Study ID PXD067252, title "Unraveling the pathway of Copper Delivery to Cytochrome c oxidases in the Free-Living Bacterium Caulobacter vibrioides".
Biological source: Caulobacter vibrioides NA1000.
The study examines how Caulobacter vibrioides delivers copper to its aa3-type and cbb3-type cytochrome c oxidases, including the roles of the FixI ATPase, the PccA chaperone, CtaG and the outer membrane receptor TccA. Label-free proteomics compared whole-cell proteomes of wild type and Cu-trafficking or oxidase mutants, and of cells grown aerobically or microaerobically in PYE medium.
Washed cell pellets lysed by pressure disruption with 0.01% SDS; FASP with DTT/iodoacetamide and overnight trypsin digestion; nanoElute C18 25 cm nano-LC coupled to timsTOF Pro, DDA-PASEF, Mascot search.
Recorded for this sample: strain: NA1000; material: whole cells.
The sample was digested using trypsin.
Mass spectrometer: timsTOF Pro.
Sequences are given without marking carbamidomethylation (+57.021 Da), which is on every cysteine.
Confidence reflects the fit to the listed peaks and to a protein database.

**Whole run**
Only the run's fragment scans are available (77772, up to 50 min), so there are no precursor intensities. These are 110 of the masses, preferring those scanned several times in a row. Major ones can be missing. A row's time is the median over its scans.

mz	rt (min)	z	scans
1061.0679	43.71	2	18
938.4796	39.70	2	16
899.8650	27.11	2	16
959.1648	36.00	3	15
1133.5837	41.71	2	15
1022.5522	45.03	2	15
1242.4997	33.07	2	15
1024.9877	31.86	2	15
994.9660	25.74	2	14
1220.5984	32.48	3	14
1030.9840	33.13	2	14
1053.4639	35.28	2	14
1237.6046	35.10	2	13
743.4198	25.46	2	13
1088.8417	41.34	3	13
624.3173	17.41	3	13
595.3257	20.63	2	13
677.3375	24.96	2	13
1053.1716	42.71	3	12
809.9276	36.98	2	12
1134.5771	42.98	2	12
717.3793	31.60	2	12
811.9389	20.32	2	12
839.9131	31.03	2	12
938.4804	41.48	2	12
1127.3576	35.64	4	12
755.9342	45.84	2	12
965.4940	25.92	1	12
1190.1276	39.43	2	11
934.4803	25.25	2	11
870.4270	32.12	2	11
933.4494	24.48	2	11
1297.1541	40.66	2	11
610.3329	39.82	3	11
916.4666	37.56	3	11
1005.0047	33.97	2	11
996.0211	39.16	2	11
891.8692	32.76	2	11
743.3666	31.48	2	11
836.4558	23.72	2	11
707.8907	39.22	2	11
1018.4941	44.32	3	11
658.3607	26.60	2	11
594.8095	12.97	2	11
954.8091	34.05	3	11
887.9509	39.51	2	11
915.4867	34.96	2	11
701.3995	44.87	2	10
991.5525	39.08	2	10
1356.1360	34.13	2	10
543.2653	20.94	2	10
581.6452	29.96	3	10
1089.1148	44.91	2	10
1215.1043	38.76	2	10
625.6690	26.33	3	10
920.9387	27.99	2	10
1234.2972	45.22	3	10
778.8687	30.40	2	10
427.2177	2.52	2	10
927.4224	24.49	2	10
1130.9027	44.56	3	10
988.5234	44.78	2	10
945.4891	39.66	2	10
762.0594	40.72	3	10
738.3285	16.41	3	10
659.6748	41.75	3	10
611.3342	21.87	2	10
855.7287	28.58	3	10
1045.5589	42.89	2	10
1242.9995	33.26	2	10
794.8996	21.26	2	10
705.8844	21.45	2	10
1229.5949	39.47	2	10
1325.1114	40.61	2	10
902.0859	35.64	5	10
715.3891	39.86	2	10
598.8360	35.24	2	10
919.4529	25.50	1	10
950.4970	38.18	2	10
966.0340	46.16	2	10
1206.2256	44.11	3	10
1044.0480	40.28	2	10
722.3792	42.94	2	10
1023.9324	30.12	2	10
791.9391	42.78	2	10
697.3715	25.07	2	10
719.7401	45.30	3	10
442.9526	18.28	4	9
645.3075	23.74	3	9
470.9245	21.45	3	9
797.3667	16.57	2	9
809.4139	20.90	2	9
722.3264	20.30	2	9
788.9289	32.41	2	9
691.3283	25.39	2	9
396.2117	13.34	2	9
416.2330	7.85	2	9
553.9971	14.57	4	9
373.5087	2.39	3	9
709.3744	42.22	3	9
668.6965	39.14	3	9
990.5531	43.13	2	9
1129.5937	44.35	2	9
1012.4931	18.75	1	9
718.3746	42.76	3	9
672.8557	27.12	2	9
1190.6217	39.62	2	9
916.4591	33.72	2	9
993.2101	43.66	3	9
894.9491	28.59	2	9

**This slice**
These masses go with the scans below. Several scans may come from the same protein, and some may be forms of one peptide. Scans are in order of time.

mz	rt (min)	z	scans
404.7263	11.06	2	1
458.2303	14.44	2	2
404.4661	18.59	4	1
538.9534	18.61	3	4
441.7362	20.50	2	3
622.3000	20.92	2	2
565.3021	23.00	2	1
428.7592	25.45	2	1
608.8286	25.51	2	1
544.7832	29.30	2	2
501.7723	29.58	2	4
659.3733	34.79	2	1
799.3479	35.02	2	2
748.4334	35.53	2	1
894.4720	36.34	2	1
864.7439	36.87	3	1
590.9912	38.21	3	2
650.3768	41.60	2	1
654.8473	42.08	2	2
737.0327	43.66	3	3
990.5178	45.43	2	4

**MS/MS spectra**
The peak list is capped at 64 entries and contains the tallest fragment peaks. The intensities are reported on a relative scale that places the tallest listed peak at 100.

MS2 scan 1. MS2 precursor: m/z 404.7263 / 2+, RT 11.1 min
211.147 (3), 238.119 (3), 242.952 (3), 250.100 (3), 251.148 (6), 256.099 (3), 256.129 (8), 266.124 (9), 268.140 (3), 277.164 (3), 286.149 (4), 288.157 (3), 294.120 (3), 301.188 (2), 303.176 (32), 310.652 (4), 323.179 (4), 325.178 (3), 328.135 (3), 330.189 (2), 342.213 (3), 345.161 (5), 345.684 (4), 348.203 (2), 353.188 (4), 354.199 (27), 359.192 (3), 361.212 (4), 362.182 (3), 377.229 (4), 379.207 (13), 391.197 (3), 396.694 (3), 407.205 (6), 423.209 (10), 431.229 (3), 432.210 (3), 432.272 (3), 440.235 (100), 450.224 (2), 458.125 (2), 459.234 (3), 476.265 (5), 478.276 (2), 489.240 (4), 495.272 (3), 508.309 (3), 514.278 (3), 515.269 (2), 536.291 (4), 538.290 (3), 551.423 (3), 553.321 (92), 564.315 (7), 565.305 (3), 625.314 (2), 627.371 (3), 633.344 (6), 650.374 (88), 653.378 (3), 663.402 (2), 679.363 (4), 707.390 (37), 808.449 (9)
Ion assignments: 440.235 = y3, 553.321 = y4, 650.374 = y5, 707.390 = y6, 303.176 = y2, 354.199 = y6²⁺, 379.207 = internal LHQ, 423.209 = y3-NH3, 266.124 = internal HQ, 256.129 = b3, 633.344 = y5-NH3, 251.148 = internal LH, 345.684 = y6-NH3²⁺, 536.291 = y4-NH3, 286.149 = y2-NH3, 238.119 = b3-H2O, 277.164 = y4²⁺, 348.203 = internal PLH
Best match: TGPLHQR
Probability: 0.99

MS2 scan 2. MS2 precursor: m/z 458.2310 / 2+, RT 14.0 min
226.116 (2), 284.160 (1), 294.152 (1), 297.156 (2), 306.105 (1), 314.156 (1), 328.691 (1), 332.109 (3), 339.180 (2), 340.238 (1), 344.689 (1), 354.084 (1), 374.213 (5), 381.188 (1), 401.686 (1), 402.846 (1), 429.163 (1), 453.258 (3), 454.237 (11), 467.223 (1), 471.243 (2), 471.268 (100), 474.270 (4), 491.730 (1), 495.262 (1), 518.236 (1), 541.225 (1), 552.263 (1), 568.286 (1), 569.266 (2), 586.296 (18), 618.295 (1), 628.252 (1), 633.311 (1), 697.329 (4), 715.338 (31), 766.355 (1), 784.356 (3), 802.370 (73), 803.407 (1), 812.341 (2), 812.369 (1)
Ion assignments: 471.268 = y4, 802.370 = y7, 715.338 = y6, 586.296 = y5, 454.237 = y4-NH3, 374.213 = y3, 697.329 = y6-H2O, 453.258 = y4-H2O, 332.109 = internal SED, 784.356 = y7-H2O, 569.266 = y5-NH3, 297.156 = internal PQA, 429.163 = internal SEDP, 401.686 = y7²⁺, 568.286 = y5-H2O
Best match: ISEDPQAR
Probability: 0.99

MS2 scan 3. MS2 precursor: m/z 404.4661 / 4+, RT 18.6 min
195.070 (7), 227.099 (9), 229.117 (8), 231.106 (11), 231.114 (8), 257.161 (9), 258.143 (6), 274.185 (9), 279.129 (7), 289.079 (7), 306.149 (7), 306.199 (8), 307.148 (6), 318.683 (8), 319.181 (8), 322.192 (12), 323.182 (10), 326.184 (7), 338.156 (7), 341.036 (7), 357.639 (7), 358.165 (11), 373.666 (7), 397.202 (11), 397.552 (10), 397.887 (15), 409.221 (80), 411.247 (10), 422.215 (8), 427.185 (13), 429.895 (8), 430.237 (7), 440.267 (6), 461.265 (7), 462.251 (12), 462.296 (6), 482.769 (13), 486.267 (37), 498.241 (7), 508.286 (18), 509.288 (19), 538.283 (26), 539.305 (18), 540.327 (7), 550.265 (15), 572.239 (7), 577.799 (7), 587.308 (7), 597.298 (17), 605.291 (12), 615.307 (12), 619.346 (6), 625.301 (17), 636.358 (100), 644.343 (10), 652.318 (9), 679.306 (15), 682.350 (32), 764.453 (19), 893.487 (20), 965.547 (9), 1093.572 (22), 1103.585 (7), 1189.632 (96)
Ion assignments: 636.358 = y5, 538.283 = y9-H2O²⁺, 1093.572 = y9, 893.487 = y7, 764.453 = y6, 539.305 = y4, 427.185 = internal PEAE, 482.769 = y8²⁺, 462.251 = y12³⁺, 411.247 = y3, 397.552 = y10³⁺, 644.343 = y11²⁺, 257.161 = y2-NH3, 274.185 = y2, 318.683 = y5²⁺, 231.114 = b2, 429.895 = y11³⁺, 587.308 = y10-NH3²⁺
Best match: MVPPPEAEKPQHVR
Probability: 0.99

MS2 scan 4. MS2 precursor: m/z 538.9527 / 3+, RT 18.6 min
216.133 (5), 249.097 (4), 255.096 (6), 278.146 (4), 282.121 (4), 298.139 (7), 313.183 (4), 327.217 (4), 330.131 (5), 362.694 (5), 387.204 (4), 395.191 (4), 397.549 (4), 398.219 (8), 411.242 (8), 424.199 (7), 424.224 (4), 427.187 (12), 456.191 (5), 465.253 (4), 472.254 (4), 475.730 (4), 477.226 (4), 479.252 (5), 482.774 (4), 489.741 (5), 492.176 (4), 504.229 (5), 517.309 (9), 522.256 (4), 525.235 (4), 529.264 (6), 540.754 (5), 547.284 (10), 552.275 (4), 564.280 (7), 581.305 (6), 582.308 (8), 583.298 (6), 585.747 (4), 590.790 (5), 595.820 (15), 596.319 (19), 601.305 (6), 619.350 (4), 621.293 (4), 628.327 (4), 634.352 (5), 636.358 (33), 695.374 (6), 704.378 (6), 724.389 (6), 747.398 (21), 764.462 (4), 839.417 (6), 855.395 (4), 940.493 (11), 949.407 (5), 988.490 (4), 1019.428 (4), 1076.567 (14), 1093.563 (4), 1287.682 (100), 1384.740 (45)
The same neutral mass as scan 3, in a different charge state and at about the same time. Recurring here: scan 3's y3, y5, y6, y8²⁺ and y9.
Ion assignments: 1287.682 = y11, 1384.740 = y12, 636.358 = y5, 596.319 = y10²⁺ isotope, 595.820 = y10²⁺, 1076.567 = y9-NH3, 547.284 = y9²⁺, 411.242 = y3, 298.139 = internal PEA, 330.131 = internal EAE, 1093.563 = y9, 395.191 = internal PPEA, 482.774 = y8²⁺, 764.462 = y6
Best match: MVPPPEAEKPQHVR
Probability: 0.99

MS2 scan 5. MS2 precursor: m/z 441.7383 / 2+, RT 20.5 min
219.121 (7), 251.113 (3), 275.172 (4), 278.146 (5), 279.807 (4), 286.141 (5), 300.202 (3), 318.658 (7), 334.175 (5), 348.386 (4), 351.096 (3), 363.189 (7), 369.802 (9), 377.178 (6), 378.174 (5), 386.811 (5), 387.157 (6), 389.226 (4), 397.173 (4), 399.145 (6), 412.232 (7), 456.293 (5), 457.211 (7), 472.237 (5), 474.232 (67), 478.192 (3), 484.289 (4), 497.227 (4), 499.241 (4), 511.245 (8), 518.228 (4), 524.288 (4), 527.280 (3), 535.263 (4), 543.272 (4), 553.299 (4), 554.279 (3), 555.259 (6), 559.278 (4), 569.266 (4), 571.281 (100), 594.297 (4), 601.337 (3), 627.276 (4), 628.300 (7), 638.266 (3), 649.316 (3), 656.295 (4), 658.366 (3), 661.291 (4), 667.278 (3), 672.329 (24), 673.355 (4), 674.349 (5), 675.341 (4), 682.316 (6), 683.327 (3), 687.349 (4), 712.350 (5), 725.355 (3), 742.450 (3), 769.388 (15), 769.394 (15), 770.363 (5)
Ion assignments: 571.281 = y5, 474.232 = y4, 672.329 = y6, 769.388 = y7, 457.211 = y4-NH3, 377.178 = y3, 286.141 = y5²⁺, 397.173 = internal PPSD
Best match: LPTPPSDR
Probability: 0.99

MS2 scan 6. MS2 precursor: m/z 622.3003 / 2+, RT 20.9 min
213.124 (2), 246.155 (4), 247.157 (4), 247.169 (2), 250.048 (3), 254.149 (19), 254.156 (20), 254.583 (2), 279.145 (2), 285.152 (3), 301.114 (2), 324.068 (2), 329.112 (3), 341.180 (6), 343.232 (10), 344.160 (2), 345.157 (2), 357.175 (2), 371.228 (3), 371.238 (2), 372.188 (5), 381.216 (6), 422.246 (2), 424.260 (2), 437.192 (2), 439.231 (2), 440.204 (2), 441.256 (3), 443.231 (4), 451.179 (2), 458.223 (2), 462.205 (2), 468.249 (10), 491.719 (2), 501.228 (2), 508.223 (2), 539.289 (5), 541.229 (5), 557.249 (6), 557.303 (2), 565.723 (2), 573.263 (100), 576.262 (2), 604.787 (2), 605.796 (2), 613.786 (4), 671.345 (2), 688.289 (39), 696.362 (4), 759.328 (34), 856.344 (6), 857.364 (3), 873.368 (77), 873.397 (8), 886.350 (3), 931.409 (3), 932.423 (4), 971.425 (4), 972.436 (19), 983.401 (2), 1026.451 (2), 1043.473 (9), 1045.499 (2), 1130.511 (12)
Ion assignments: 573.263 = y5, 873.368 = y8, 688.289 = y6, 759.328 = y7, 254.149 = b3-H2O, 972.436 = y9, 1130.511 = y11, 343.232 = a4, 468.249 = b5-NH3, 1043.473 = y10, 856.344 = y8-NH3, 557.249 = y11-NH3²⁺, 372.188 = internal SAVN, 539.289 = b6-NH3, 246.155 = y2, 613.786 = prec-NH3²⁺, 371.228 = b4, 1026.451 = y10-NH3, 344.160 = y3-NH3, 671.345 = b7, 437.192 = y8²⁺, 301.114 = internal NAD
Best match: ISAVNADPDDAR
Probability: 0.99

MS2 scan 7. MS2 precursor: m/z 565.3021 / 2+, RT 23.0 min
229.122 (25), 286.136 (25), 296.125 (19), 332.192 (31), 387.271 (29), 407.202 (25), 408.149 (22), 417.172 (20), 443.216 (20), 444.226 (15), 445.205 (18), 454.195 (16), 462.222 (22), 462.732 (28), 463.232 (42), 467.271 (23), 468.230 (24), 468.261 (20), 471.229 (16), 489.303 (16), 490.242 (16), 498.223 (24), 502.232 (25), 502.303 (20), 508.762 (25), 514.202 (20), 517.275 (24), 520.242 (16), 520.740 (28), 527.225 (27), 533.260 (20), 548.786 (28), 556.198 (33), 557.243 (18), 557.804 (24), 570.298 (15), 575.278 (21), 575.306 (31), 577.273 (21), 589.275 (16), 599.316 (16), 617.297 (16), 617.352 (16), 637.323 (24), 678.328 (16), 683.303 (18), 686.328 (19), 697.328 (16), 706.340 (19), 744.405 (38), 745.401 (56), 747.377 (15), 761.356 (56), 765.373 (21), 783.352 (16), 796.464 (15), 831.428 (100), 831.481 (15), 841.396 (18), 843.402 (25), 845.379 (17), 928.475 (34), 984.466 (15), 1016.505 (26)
Ion assignments: 831.428 = y8, 744.405 = y7, 387.271 = y3, 1016.505 = y10, 508.762 = y10²⁺, 502.303 = y4, 599.316 = y5-NH3
Best match: LGQSGANDLVR
Probability: 0.99

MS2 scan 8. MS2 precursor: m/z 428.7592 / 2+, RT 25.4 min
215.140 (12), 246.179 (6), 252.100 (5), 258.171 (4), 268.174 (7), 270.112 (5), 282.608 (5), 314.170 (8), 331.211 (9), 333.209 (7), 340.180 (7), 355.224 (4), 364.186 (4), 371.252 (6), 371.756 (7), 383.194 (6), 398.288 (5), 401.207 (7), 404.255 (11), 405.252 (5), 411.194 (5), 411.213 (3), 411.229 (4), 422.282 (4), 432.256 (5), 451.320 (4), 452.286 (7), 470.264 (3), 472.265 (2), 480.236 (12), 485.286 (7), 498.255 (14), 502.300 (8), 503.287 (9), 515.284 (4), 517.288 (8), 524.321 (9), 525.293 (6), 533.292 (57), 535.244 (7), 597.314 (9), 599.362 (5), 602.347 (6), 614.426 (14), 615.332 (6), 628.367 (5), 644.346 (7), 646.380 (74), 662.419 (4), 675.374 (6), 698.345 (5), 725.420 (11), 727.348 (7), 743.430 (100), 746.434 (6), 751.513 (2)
Ion assignments: 743.430 = y7, 646.380 = y6, 533.292 = y5, 498.255 = internal PIEAS, 404.255 = y4, 725.420 = y7-H2O, 314.170 = internal IEA, 333.209 = y3, 246.179 = y2, 628.367 = y6-H2O, 515.284 = y5-H2O
Best match: IPIEASVK
Probability: 0.99

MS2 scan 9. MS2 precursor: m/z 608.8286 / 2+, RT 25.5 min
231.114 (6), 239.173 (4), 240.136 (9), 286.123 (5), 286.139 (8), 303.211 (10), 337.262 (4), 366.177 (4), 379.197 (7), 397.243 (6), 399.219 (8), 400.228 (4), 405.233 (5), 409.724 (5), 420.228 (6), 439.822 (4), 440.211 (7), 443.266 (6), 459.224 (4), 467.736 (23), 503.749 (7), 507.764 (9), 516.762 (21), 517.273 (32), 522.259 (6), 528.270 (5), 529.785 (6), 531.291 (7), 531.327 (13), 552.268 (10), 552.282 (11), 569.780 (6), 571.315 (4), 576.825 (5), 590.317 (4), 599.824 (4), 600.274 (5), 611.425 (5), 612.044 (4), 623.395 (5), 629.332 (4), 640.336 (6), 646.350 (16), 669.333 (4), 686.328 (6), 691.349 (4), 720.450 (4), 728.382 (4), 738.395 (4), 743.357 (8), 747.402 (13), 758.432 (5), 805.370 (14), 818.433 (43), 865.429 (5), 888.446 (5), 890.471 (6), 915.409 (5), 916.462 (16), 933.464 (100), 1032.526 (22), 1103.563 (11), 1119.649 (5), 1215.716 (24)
Ion assignments: 933.464 = y8, 818.433 = y7, 1032.526 = y9, 516.762 = y9²⁺, 646.350 = y5, 531.327 = y4, 747.402 = y6, 1103.563 = y10, 552.282 = y10²⁺, 303.211 = y2, 507.764 = y9-H2O²⁺, 399.219 = b4, 286.139 = internal AVD, 686.328 = b7, 409.724 = y7²⁺, 599.824 = prec-H2O²⁺, 400.228 = y3-H2O, 571.315 = b6, 629.332 = y5-NH3
Best match: LAVDATDLDRK
Probability: 0.99

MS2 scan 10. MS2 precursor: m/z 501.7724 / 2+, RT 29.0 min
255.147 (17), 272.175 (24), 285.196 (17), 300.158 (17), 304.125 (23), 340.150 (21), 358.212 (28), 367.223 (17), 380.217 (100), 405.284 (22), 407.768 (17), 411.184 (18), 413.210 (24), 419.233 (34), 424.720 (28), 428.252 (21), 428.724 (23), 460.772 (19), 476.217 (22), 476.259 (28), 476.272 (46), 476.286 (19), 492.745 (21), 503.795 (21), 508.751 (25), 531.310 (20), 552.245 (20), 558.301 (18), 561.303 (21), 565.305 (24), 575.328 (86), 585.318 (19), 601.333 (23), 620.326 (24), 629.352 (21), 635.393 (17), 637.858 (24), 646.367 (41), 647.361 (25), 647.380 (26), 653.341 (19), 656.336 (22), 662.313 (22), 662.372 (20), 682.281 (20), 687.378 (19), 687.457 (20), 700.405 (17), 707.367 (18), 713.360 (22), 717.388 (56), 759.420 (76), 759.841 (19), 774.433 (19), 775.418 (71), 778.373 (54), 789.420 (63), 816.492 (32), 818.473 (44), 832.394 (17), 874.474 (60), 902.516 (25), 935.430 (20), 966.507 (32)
Ion assignments: 575.328 = y5, 775.418 = y7, 874.474 = y8, 646.367 = y6, 419.233 = y3, 476.259 = y4, 272.175 = y2, 713.360 = b7-H2O, 340.150 = b3-NH3, 629.352 = y6-NH3, 411.184 = b4-NH3, 558.301 = y5-NH3, 255.147 = y2-NH3
Best match: QVEAVGFPR
Probability: 0.99

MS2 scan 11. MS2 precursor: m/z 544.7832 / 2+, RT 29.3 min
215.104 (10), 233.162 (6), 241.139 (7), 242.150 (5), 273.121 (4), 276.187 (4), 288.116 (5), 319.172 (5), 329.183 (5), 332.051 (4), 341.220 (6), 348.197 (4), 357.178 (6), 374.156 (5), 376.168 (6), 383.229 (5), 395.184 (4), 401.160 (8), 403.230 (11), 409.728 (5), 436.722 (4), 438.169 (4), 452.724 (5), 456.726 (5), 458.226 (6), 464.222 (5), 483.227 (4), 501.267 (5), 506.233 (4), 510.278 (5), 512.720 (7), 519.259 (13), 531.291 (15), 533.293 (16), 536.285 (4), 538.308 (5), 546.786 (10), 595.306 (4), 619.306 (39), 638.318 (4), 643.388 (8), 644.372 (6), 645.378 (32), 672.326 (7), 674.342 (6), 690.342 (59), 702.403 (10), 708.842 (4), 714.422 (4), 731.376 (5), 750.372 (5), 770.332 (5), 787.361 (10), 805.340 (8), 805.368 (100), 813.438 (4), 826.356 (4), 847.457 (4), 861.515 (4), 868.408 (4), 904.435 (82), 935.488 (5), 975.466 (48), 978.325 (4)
Relative to scan 9, the neutral mass is about 128.09 Da lighter. Shifted by that mass: scan 9's y4 to 403.230 (y3 here), y6 to 619.306 (y5 here), y7 to 690.342 (y6 here), y8 to 805.368 (y7 here), y9 to 904.435 (y8 here).
Ion assignments: 805.368 = y7, 904.435 = y8, 690.342 = y6, 975.466 = y9, 619.306 = y5, 403.230 = y3, 215.104 = internal VD, 787.361 = y7-H2O, 672.326 = y6-H2O, 357.178 = internal AVDA, 452.724 = y8²⁺, 288.116 = internal DAT, 273.121 = y2-NH3
Best match: LAVDATDLDR
Probability: 0.99

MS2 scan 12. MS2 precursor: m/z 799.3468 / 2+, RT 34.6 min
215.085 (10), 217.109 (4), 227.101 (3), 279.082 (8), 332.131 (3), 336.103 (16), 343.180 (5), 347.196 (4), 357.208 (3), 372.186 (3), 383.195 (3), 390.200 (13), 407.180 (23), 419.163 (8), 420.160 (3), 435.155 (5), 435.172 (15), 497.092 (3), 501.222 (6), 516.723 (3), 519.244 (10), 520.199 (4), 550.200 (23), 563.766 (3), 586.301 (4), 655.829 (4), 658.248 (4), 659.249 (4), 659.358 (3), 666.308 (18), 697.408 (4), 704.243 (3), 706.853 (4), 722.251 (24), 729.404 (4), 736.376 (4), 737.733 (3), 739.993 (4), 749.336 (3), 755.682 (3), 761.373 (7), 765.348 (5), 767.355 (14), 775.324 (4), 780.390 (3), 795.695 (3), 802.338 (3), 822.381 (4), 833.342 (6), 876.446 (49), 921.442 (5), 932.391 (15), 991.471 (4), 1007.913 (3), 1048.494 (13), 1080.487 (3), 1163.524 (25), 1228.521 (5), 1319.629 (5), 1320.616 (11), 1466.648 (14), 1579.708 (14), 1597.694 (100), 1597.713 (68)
Ion assignments: 1597.694 = prec, 876.446 = y7, 1163.524 = y10, 722.251 = b7, 407.180 = a4, 550.200 = b5, 666.308 = y5, 336.103 = b3, 435.172 = b4, 932.391 = b9, 1466.648 = y13, 1048.494 = y9, 390.200 = y3, 215.085 = b2-CH4SO, 519.244 = y4, 419.163 = internal M(ox)GVD, 279.082 = b2, 761.373 = y6-H2O, 501.222 = y4-H2O, 1319.629 = y12, 991.471 = y8, 658.248 = b7-CH4SO, 704.243 = b7-H2O, 383.195 = internal GDPL, 372.186 = y3-H2O
Best match: MM(ox)GVDGDPLFENEK
Probability: 0.60
Could also be: M(ox)MGVDGDPLFENEK 0.40
These differ only in where the modification sits.

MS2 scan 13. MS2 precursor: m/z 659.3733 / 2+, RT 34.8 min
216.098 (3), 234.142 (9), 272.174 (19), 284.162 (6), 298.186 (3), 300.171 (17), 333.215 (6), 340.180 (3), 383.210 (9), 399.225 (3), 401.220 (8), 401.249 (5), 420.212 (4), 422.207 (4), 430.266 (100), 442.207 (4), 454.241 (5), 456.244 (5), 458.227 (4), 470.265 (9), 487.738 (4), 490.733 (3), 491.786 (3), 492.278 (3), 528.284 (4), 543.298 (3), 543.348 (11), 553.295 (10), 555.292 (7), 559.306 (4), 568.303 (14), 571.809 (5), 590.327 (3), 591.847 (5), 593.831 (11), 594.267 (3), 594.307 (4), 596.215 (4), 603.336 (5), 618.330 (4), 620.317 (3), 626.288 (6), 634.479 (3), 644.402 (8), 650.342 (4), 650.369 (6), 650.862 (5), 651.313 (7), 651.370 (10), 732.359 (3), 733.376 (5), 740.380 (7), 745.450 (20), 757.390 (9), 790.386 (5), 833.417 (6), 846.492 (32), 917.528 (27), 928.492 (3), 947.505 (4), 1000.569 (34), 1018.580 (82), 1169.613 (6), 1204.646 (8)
Ion assignments: 430.266 = y4, 1018.580 = y10, 1000.569 = y10-H2O, 846.492 = y8, 917.528 = y9, 745.450 = y7, 272.174 = a2, 300.171 = b2, 543.348 = y5, 593.831 = y11-H2O²⁺, 757.390 = b7-H2O, 234.142 = y2, 383.210 = b3-H2O, 1204.646 = y11, 401.220 = b3, 644.402 = y6, 555.292 = b5-H2O, 650.369 = prec-H2O²⁺, 284.162 = internal PVS, 333.215 = y3, 650.862 = prec-NH3²⁺, 454.241 = b4-H2O
Best match: IWTATTTIPVSK
Probability: 0.99

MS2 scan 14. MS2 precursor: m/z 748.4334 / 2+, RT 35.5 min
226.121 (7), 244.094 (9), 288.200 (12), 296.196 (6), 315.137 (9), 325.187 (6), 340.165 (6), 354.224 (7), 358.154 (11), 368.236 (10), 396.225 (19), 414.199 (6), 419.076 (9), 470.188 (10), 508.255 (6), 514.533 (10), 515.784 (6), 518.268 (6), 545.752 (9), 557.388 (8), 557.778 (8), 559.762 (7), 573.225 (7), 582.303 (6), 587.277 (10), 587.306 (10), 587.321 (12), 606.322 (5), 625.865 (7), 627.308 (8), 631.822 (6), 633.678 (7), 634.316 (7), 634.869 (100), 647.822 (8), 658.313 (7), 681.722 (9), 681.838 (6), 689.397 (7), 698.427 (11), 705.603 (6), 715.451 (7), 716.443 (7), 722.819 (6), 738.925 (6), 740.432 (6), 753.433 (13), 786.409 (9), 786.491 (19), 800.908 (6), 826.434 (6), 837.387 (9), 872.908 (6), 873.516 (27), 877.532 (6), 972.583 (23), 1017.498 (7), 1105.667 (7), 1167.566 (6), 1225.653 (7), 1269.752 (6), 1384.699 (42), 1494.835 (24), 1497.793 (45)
Ion assignments: 634.869 = y13²⁺, 873.516 = y9, 972.583 = y10, 396.225 = internal VPQA, 786.491 = y8, 698.427 = y7-NH3, 625.865 = y13-H2O²⁺, 715.451 = y7, 325.187 = b3, 606.322 = b6-NH3
Best match: QVPQAVSAGTGLIVR
Probability: 0.99

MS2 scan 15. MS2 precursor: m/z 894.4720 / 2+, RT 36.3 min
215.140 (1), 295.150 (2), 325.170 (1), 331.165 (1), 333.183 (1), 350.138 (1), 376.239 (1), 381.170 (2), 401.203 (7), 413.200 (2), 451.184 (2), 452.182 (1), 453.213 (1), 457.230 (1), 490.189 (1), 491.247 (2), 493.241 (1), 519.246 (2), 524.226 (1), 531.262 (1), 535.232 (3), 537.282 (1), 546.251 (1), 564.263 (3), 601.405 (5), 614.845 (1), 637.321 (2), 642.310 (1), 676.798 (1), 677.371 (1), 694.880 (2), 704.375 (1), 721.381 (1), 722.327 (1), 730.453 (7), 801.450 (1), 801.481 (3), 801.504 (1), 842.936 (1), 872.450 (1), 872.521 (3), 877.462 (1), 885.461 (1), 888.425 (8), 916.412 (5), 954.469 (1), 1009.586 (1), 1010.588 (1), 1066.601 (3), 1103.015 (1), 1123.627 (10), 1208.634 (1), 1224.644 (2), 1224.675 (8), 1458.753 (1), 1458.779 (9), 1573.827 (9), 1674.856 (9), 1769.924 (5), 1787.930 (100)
Ion assignments: 1787.930 = prec, 1123.627 = y11, 1674.856 = y16, 1458.779 = y14, 1573.827 = y15, 888.425 = a9, 1224.675 = y12, 401.203 = b4, 730.453 = y6, 916.412 = b9, 601.405 = y5, 1066.601 = y10, 801.481 = y7, 564.263 = b5, 872.521 = y8, 451.184 = internal TDAY, 215.140 = b2, 885.461 = prec-H2O²⁺, 1009.586 = y9, 1010.588 = y9 isotope, 350.138 = internal DAY, 721.381 = y14-NH3²⁺, 722.327 = b7, 546.251 = b5-H2O
Best match: LTDAYTGGHAAELLSLR
Probability: 0.99

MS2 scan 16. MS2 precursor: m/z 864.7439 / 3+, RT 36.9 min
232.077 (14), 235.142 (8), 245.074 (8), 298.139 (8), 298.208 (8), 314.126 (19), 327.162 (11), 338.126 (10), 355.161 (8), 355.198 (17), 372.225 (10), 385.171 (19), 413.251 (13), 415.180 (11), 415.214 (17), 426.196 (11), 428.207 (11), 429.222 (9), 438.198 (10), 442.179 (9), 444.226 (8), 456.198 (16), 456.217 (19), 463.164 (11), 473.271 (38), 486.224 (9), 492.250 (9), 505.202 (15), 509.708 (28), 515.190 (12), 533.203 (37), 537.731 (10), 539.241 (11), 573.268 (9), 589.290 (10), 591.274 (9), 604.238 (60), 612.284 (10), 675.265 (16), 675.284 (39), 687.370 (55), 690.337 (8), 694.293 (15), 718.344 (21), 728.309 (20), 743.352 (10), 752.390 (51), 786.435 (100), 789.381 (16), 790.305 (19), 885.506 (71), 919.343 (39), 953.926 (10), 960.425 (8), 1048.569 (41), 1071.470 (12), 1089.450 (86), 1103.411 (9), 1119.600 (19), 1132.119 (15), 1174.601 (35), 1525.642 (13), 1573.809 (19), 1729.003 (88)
Ion assignments: 786.435 = y7, 1089.450 = b11, 885.506 = y8, 604.238 = b6, 687.370 = y6, 752.390 = y14²⁺, 1048.569 = y9, 675.284 = b7, 919.343 = b9, 473.271 = y4, 533.203 = b5, 385.171 = internal APES, 1119.600 = y10, 790.305 = b8, 355.198 = y3-NH3, 232.077 = b2, 515.190 = b5-H2O, 415.180 = internal ADEV, 372.225 = y3, 298.139 = internal APE
Best match: ACETAAADEVAPESAAYVVVDTQPK
Probability: 0.99

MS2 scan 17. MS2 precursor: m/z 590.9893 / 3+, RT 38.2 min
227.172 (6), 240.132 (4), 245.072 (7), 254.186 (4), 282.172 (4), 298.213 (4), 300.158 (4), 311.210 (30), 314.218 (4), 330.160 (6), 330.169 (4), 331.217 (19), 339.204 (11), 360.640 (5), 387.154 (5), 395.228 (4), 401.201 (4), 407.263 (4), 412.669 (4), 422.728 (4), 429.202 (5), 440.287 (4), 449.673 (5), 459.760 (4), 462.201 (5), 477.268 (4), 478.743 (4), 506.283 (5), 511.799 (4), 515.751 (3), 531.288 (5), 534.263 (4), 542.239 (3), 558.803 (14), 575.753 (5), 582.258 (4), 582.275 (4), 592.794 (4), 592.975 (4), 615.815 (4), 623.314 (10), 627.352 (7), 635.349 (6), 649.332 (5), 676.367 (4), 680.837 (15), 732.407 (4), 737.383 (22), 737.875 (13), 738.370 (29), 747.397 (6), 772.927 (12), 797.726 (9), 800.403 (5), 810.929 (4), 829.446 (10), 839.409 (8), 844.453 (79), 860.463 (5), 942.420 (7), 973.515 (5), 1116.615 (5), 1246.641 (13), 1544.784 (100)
Ion assignments: 1544.784 = y14, 737.383 = y13²⁺, 331.217 = y2, 680.837 = y12²⁺, 558.803 = y10²⁺, 623.314 = y11²⁺, 829.446 = y15²⁺, 627.352 = y5-NH3, 227.172 = b2, 429.202 = internal ALDE, 1116.615 = y10, 298.213 = b3, 300.158 = internal ALD
Best match: LLALDEGAACLVVDRR
Probability: 0.90

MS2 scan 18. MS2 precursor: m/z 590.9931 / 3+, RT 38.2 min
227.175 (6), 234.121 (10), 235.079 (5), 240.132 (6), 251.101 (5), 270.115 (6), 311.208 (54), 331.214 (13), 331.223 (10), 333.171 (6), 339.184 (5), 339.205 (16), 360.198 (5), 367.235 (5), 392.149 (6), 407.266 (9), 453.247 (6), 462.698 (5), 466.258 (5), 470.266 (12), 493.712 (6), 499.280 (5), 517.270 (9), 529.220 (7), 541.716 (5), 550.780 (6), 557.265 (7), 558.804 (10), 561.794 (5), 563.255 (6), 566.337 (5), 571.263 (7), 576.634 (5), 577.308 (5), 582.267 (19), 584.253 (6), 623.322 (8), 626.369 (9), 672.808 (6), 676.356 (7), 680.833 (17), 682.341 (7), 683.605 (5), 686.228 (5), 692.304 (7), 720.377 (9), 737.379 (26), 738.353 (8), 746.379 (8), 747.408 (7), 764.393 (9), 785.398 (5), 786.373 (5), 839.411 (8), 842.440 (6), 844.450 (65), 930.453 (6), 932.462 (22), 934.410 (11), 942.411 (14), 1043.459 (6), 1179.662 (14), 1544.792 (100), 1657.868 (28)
The same precursor as scan 17 and at about the same time. Shared peaks include that scan's b2, y2, y10²⁺, y11²⁺, y12²⁺, y13²⁺ and y14.
Ion assignments: 1544.792 = y14, 1657.868 = y15, 737.379 = y13²⁺, 680.833 = y12²⁺, 558.804 = y10²⁺, 331.223 = y2, 626.369 = y5-H2O, 764.393 = y14-NH3²⁺, 623.322 = y11²⁺, 227.175 = b2
Best match: LLALDEGAACLVVDRR
Probability: 0.90

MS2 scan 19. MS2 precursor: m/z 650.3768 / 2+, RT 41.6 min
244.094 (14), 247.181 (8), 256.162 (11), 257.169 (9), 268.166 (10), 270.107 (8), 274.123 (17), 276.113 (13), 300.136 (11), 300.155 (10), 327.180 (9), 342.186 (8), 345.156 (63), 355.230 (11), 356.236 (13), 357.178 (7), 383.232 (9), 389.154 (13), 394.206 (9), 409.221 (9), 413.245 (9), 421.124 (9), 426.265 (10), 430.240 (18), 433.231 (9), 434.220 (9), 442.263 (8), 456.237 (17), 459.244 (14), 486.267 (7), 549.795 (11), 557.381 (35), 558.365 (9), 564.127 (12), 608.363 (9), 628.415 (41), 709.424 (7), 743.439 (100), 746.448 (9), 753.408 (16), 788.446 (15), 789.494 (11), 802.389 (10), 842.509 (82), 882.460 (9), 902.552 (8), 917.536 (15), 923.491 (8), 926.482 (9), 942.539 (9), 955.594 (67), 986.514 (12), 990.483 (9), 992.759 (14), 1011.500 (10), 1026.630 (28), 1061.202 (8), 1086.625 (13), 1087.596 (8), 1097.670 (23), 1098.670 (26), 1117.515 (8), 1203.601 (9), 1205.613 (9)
Ion assignments: 743.439 = y7, 842.509 = y8, 955.594 = y9, 345.156 = b4, 628.415 = y6, 557.381 = y5, 1026.630 = y10, 1098.670 = y11 isotope, 1097.670 = y11, 274.123 = b3, 244.094 = internal DAG, 413.245 = y8-NH3²⁺, 357.178 = internal DAGL
Best match: AMAALVDAGLIVR
Probability: 0.99

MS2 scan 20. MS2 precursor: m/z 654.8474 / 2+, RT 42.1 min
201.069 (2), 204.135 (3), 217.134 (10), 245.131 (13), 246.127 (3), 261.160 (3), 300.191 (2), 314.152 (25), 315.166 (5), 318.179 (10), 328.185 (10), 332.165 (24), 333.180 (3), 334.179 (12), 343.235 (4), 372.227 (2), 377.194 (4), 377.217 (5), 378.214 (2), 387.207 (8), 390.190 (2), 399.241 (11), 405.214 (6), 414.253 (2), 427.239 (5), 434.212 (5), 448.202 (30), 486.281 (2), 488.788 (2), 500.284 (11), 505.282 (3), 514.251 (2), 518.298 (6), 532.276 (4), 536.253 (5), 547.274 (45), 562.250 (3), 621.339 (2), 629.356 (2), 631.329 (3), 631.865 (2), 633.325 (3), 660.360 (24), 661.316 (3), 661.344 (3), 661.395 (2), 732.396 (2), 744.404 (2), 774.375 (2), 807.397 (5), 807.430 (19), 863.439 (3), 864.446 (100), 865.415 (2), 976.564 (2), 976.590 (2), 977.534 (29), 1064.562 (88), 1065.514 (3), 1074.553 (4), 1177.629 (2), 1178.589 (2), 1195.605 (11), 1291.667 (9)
Ion assignments: 864.446 = y8, 1064.562 = y10, 547.274 = y5, 448.202 = y4, 977.534 = y9, 314.152 = b3-H2O, 332.165 = b3, 660.360 = y6, 807.430 = y7, 245.131 = b2, 1195.605 = y11, 217.134 = a2, 405.214 = internal SIGF, 427.239 = b4-H2O, 315.166 = y3-H2O, 333.180 = y3, 631.329 = b6-H2O, 204.135 = y2, 261.160 = internal FI, 1178.589 = y11-NH3, 744.404 = b7-H2O
Best match: LMSIGFIVDEGK
Probability: 0.99

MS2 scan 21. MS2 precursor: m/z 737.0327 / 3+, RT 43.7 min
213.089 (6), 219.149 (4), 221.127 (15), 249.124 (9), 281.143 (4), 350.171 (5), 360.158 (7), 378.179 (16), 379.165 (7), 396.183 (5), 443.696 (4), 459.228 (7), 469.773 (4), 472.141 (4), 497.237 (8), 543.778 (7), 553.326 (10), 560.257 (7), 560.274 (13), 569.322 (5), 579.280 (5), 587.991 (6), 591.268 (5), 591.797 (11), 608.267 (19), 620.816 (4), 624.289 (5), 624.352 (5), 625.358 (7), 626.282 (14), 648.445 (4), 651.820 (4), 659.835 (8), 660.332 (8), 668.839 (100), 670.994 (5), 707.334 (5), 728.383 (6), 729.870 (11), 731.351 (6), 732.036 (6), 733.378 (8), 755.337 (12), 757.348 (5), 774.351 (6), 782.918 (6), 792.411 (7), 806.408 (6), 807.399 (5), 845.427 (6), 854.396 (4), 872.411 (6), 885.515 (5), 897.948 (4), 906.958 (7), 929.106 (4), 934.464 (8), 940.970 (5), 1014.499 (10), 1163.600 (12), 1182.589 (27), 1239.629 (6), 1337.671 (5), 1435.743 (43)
Ion assignments: no assignments
Best match: no peptide assigned

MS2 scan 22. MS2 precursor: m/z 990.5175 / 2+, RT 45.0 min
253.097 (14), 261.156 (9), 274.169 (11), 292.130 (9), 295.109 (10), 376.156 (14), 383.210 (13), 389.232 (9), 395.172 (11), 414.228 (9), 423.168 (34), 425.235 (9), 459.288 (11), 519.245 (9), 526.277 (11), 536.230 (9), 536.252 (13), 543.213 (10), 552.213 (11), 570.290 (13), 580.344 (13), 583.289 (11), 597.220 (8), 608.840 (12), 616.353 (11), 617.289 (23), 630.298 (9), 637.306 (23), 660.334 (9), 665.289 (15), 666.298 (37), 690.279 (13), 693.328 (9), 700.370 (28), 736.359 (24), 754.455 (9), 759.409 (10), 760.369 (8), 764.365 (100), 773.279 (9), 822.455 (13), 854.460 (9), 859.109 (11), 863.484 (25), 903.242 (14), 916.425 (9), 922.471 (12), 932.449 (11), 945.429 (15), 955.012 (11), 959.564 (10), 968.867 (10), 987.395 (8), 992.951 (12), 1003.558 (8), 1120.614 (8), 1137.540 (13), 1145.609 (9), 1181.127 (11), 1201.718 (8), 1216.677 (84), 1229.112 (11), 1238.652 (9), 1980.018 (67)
Ion assignments: 764.365 = b7, 1216.677 = y12, 1980.018 = prec, 423.168 = b4, 700.370 = b7-CH4SO, 665.289 = b6, 536.252 = b5, 608.840 = y12²⁺, 955.012 = y18²⁺, 395.172 = a4, 932.449 = b9
Best match: AGFM(ox)LEVPASVVASYAPVR
Probability: 0.90

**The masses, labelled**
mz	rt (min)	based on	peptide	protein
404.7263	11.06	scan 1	TGPLHQR	Histidine utilization repressor (A0A0H3C748)
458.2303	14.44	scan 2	ISEDPQAR	Iron-sulfur cluster carrier protein (A0A0H3CBE0)
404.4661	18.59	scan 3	MVPPPEAEKPQHVR	Iron-sulfur cluster carrier protein (A0A0H3CBE0)
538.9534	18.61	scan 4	MVPPPEAEKPQHVR	Iron-sulfur cluster carrier protein (A0A0H3CBE0)
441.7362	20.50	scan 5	LPTPPSDR	Patatin family phospholipase domain protein (A0A0H3CCM4)
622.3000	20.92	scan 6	ISAVNADPDDAR	Histidine utilization repressor (A0A0H3C748)
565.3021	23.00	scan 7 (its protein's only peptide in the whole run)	LGQSGANDLVR	Short-chain fatty acids transporter (A0A0H3C552) (rests on one peptide)
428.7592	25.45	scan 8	IPIEASVK	M61 glycyl aminopeptidase (A0A0H3CCH2)
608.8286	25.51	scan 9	LAVDATDLDRK	M61 glycyl aminopeptidase (A0A0H3CCH2)
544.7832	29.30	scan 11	LAVDATDLDR	M61 glycyl aminopeptidase (A0A0H3CCH2)
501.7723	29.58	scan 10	QVEAVGFPR	Patatin family phospholipase domain protein (A0A0H3CCM4)
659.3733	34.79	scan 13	IWTATTTIPVSK	M61 glycyl aminopeptidase (A0A0H3CCH2)
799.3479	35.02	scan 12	MM(ox)GVDGDPLFENEK (site uncertain)	Iron-sulfur cluster carrier protein (A0A0H3CBE0)
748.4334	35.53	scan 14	QVPQAVSAGTGLIVR	Patatin family phospholipase domain protein (A0A0H3CCM4)
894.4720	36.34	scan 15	LTDAYTGGHAAELLSLR	Patatin family phospholipase domain protein (A0A0H3CCM4)
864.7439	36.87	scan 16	ACETAAADEVAPESAAYVVVDTQPK	DUF2155 domain-containing protein (A0A0H3C7V3)
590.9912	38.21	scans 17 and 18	LLALDEGAACLVVDRR	Histidine utilization repressor (A0A0H3C748)
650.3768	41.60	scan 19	AMAALVDAGLIVR	Histidine utilization repressor (A0A0H3C748)
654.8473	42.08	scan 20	LMSIGFIVDEGK	Iron-sulfur cluster carrier protein (A0A0H3CBE0)
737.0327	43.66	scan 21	unassigned	-
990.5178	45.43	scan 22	AGFM(ox)LEVPASVVASYAPVR	Iron-sulfur cluster carrier protein (A0A0H3CBE0)

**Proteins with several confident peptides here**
- Scans 1, 6, 17, 18 and 19: 4 peptides of Histidine utilization repressor (CCNA_01013, A0A0H3C748). These scans cover residues 2-8, 48-60 and 178-205 of its 235 residues.
- Scans 2, 3, 4, 12, 20 and 22: 5 peptides of Iron-sulfur cluster carrier protein (CCNA_02180, A0A0H3CBE0). These scans cover residues 40-58, 95-116, 163-176 and 187-198 of its 366 residues.
- Scans 5, 10, 14 and 15: 4 peptides of Patatin family phospholipase domain protein (CCNA_03602, A0A0H3CCM4). These scans cover residues 29-45, 133-149 and 395-409 of its 424 residues.
- Scans 8, 9, 11 and 13: 4 peptides of M61 glycyl aminopeptidase (CCNA_03146, A0A0H3CCH2). These scans cover residues 59-81 and 184-191 of its 653 residues.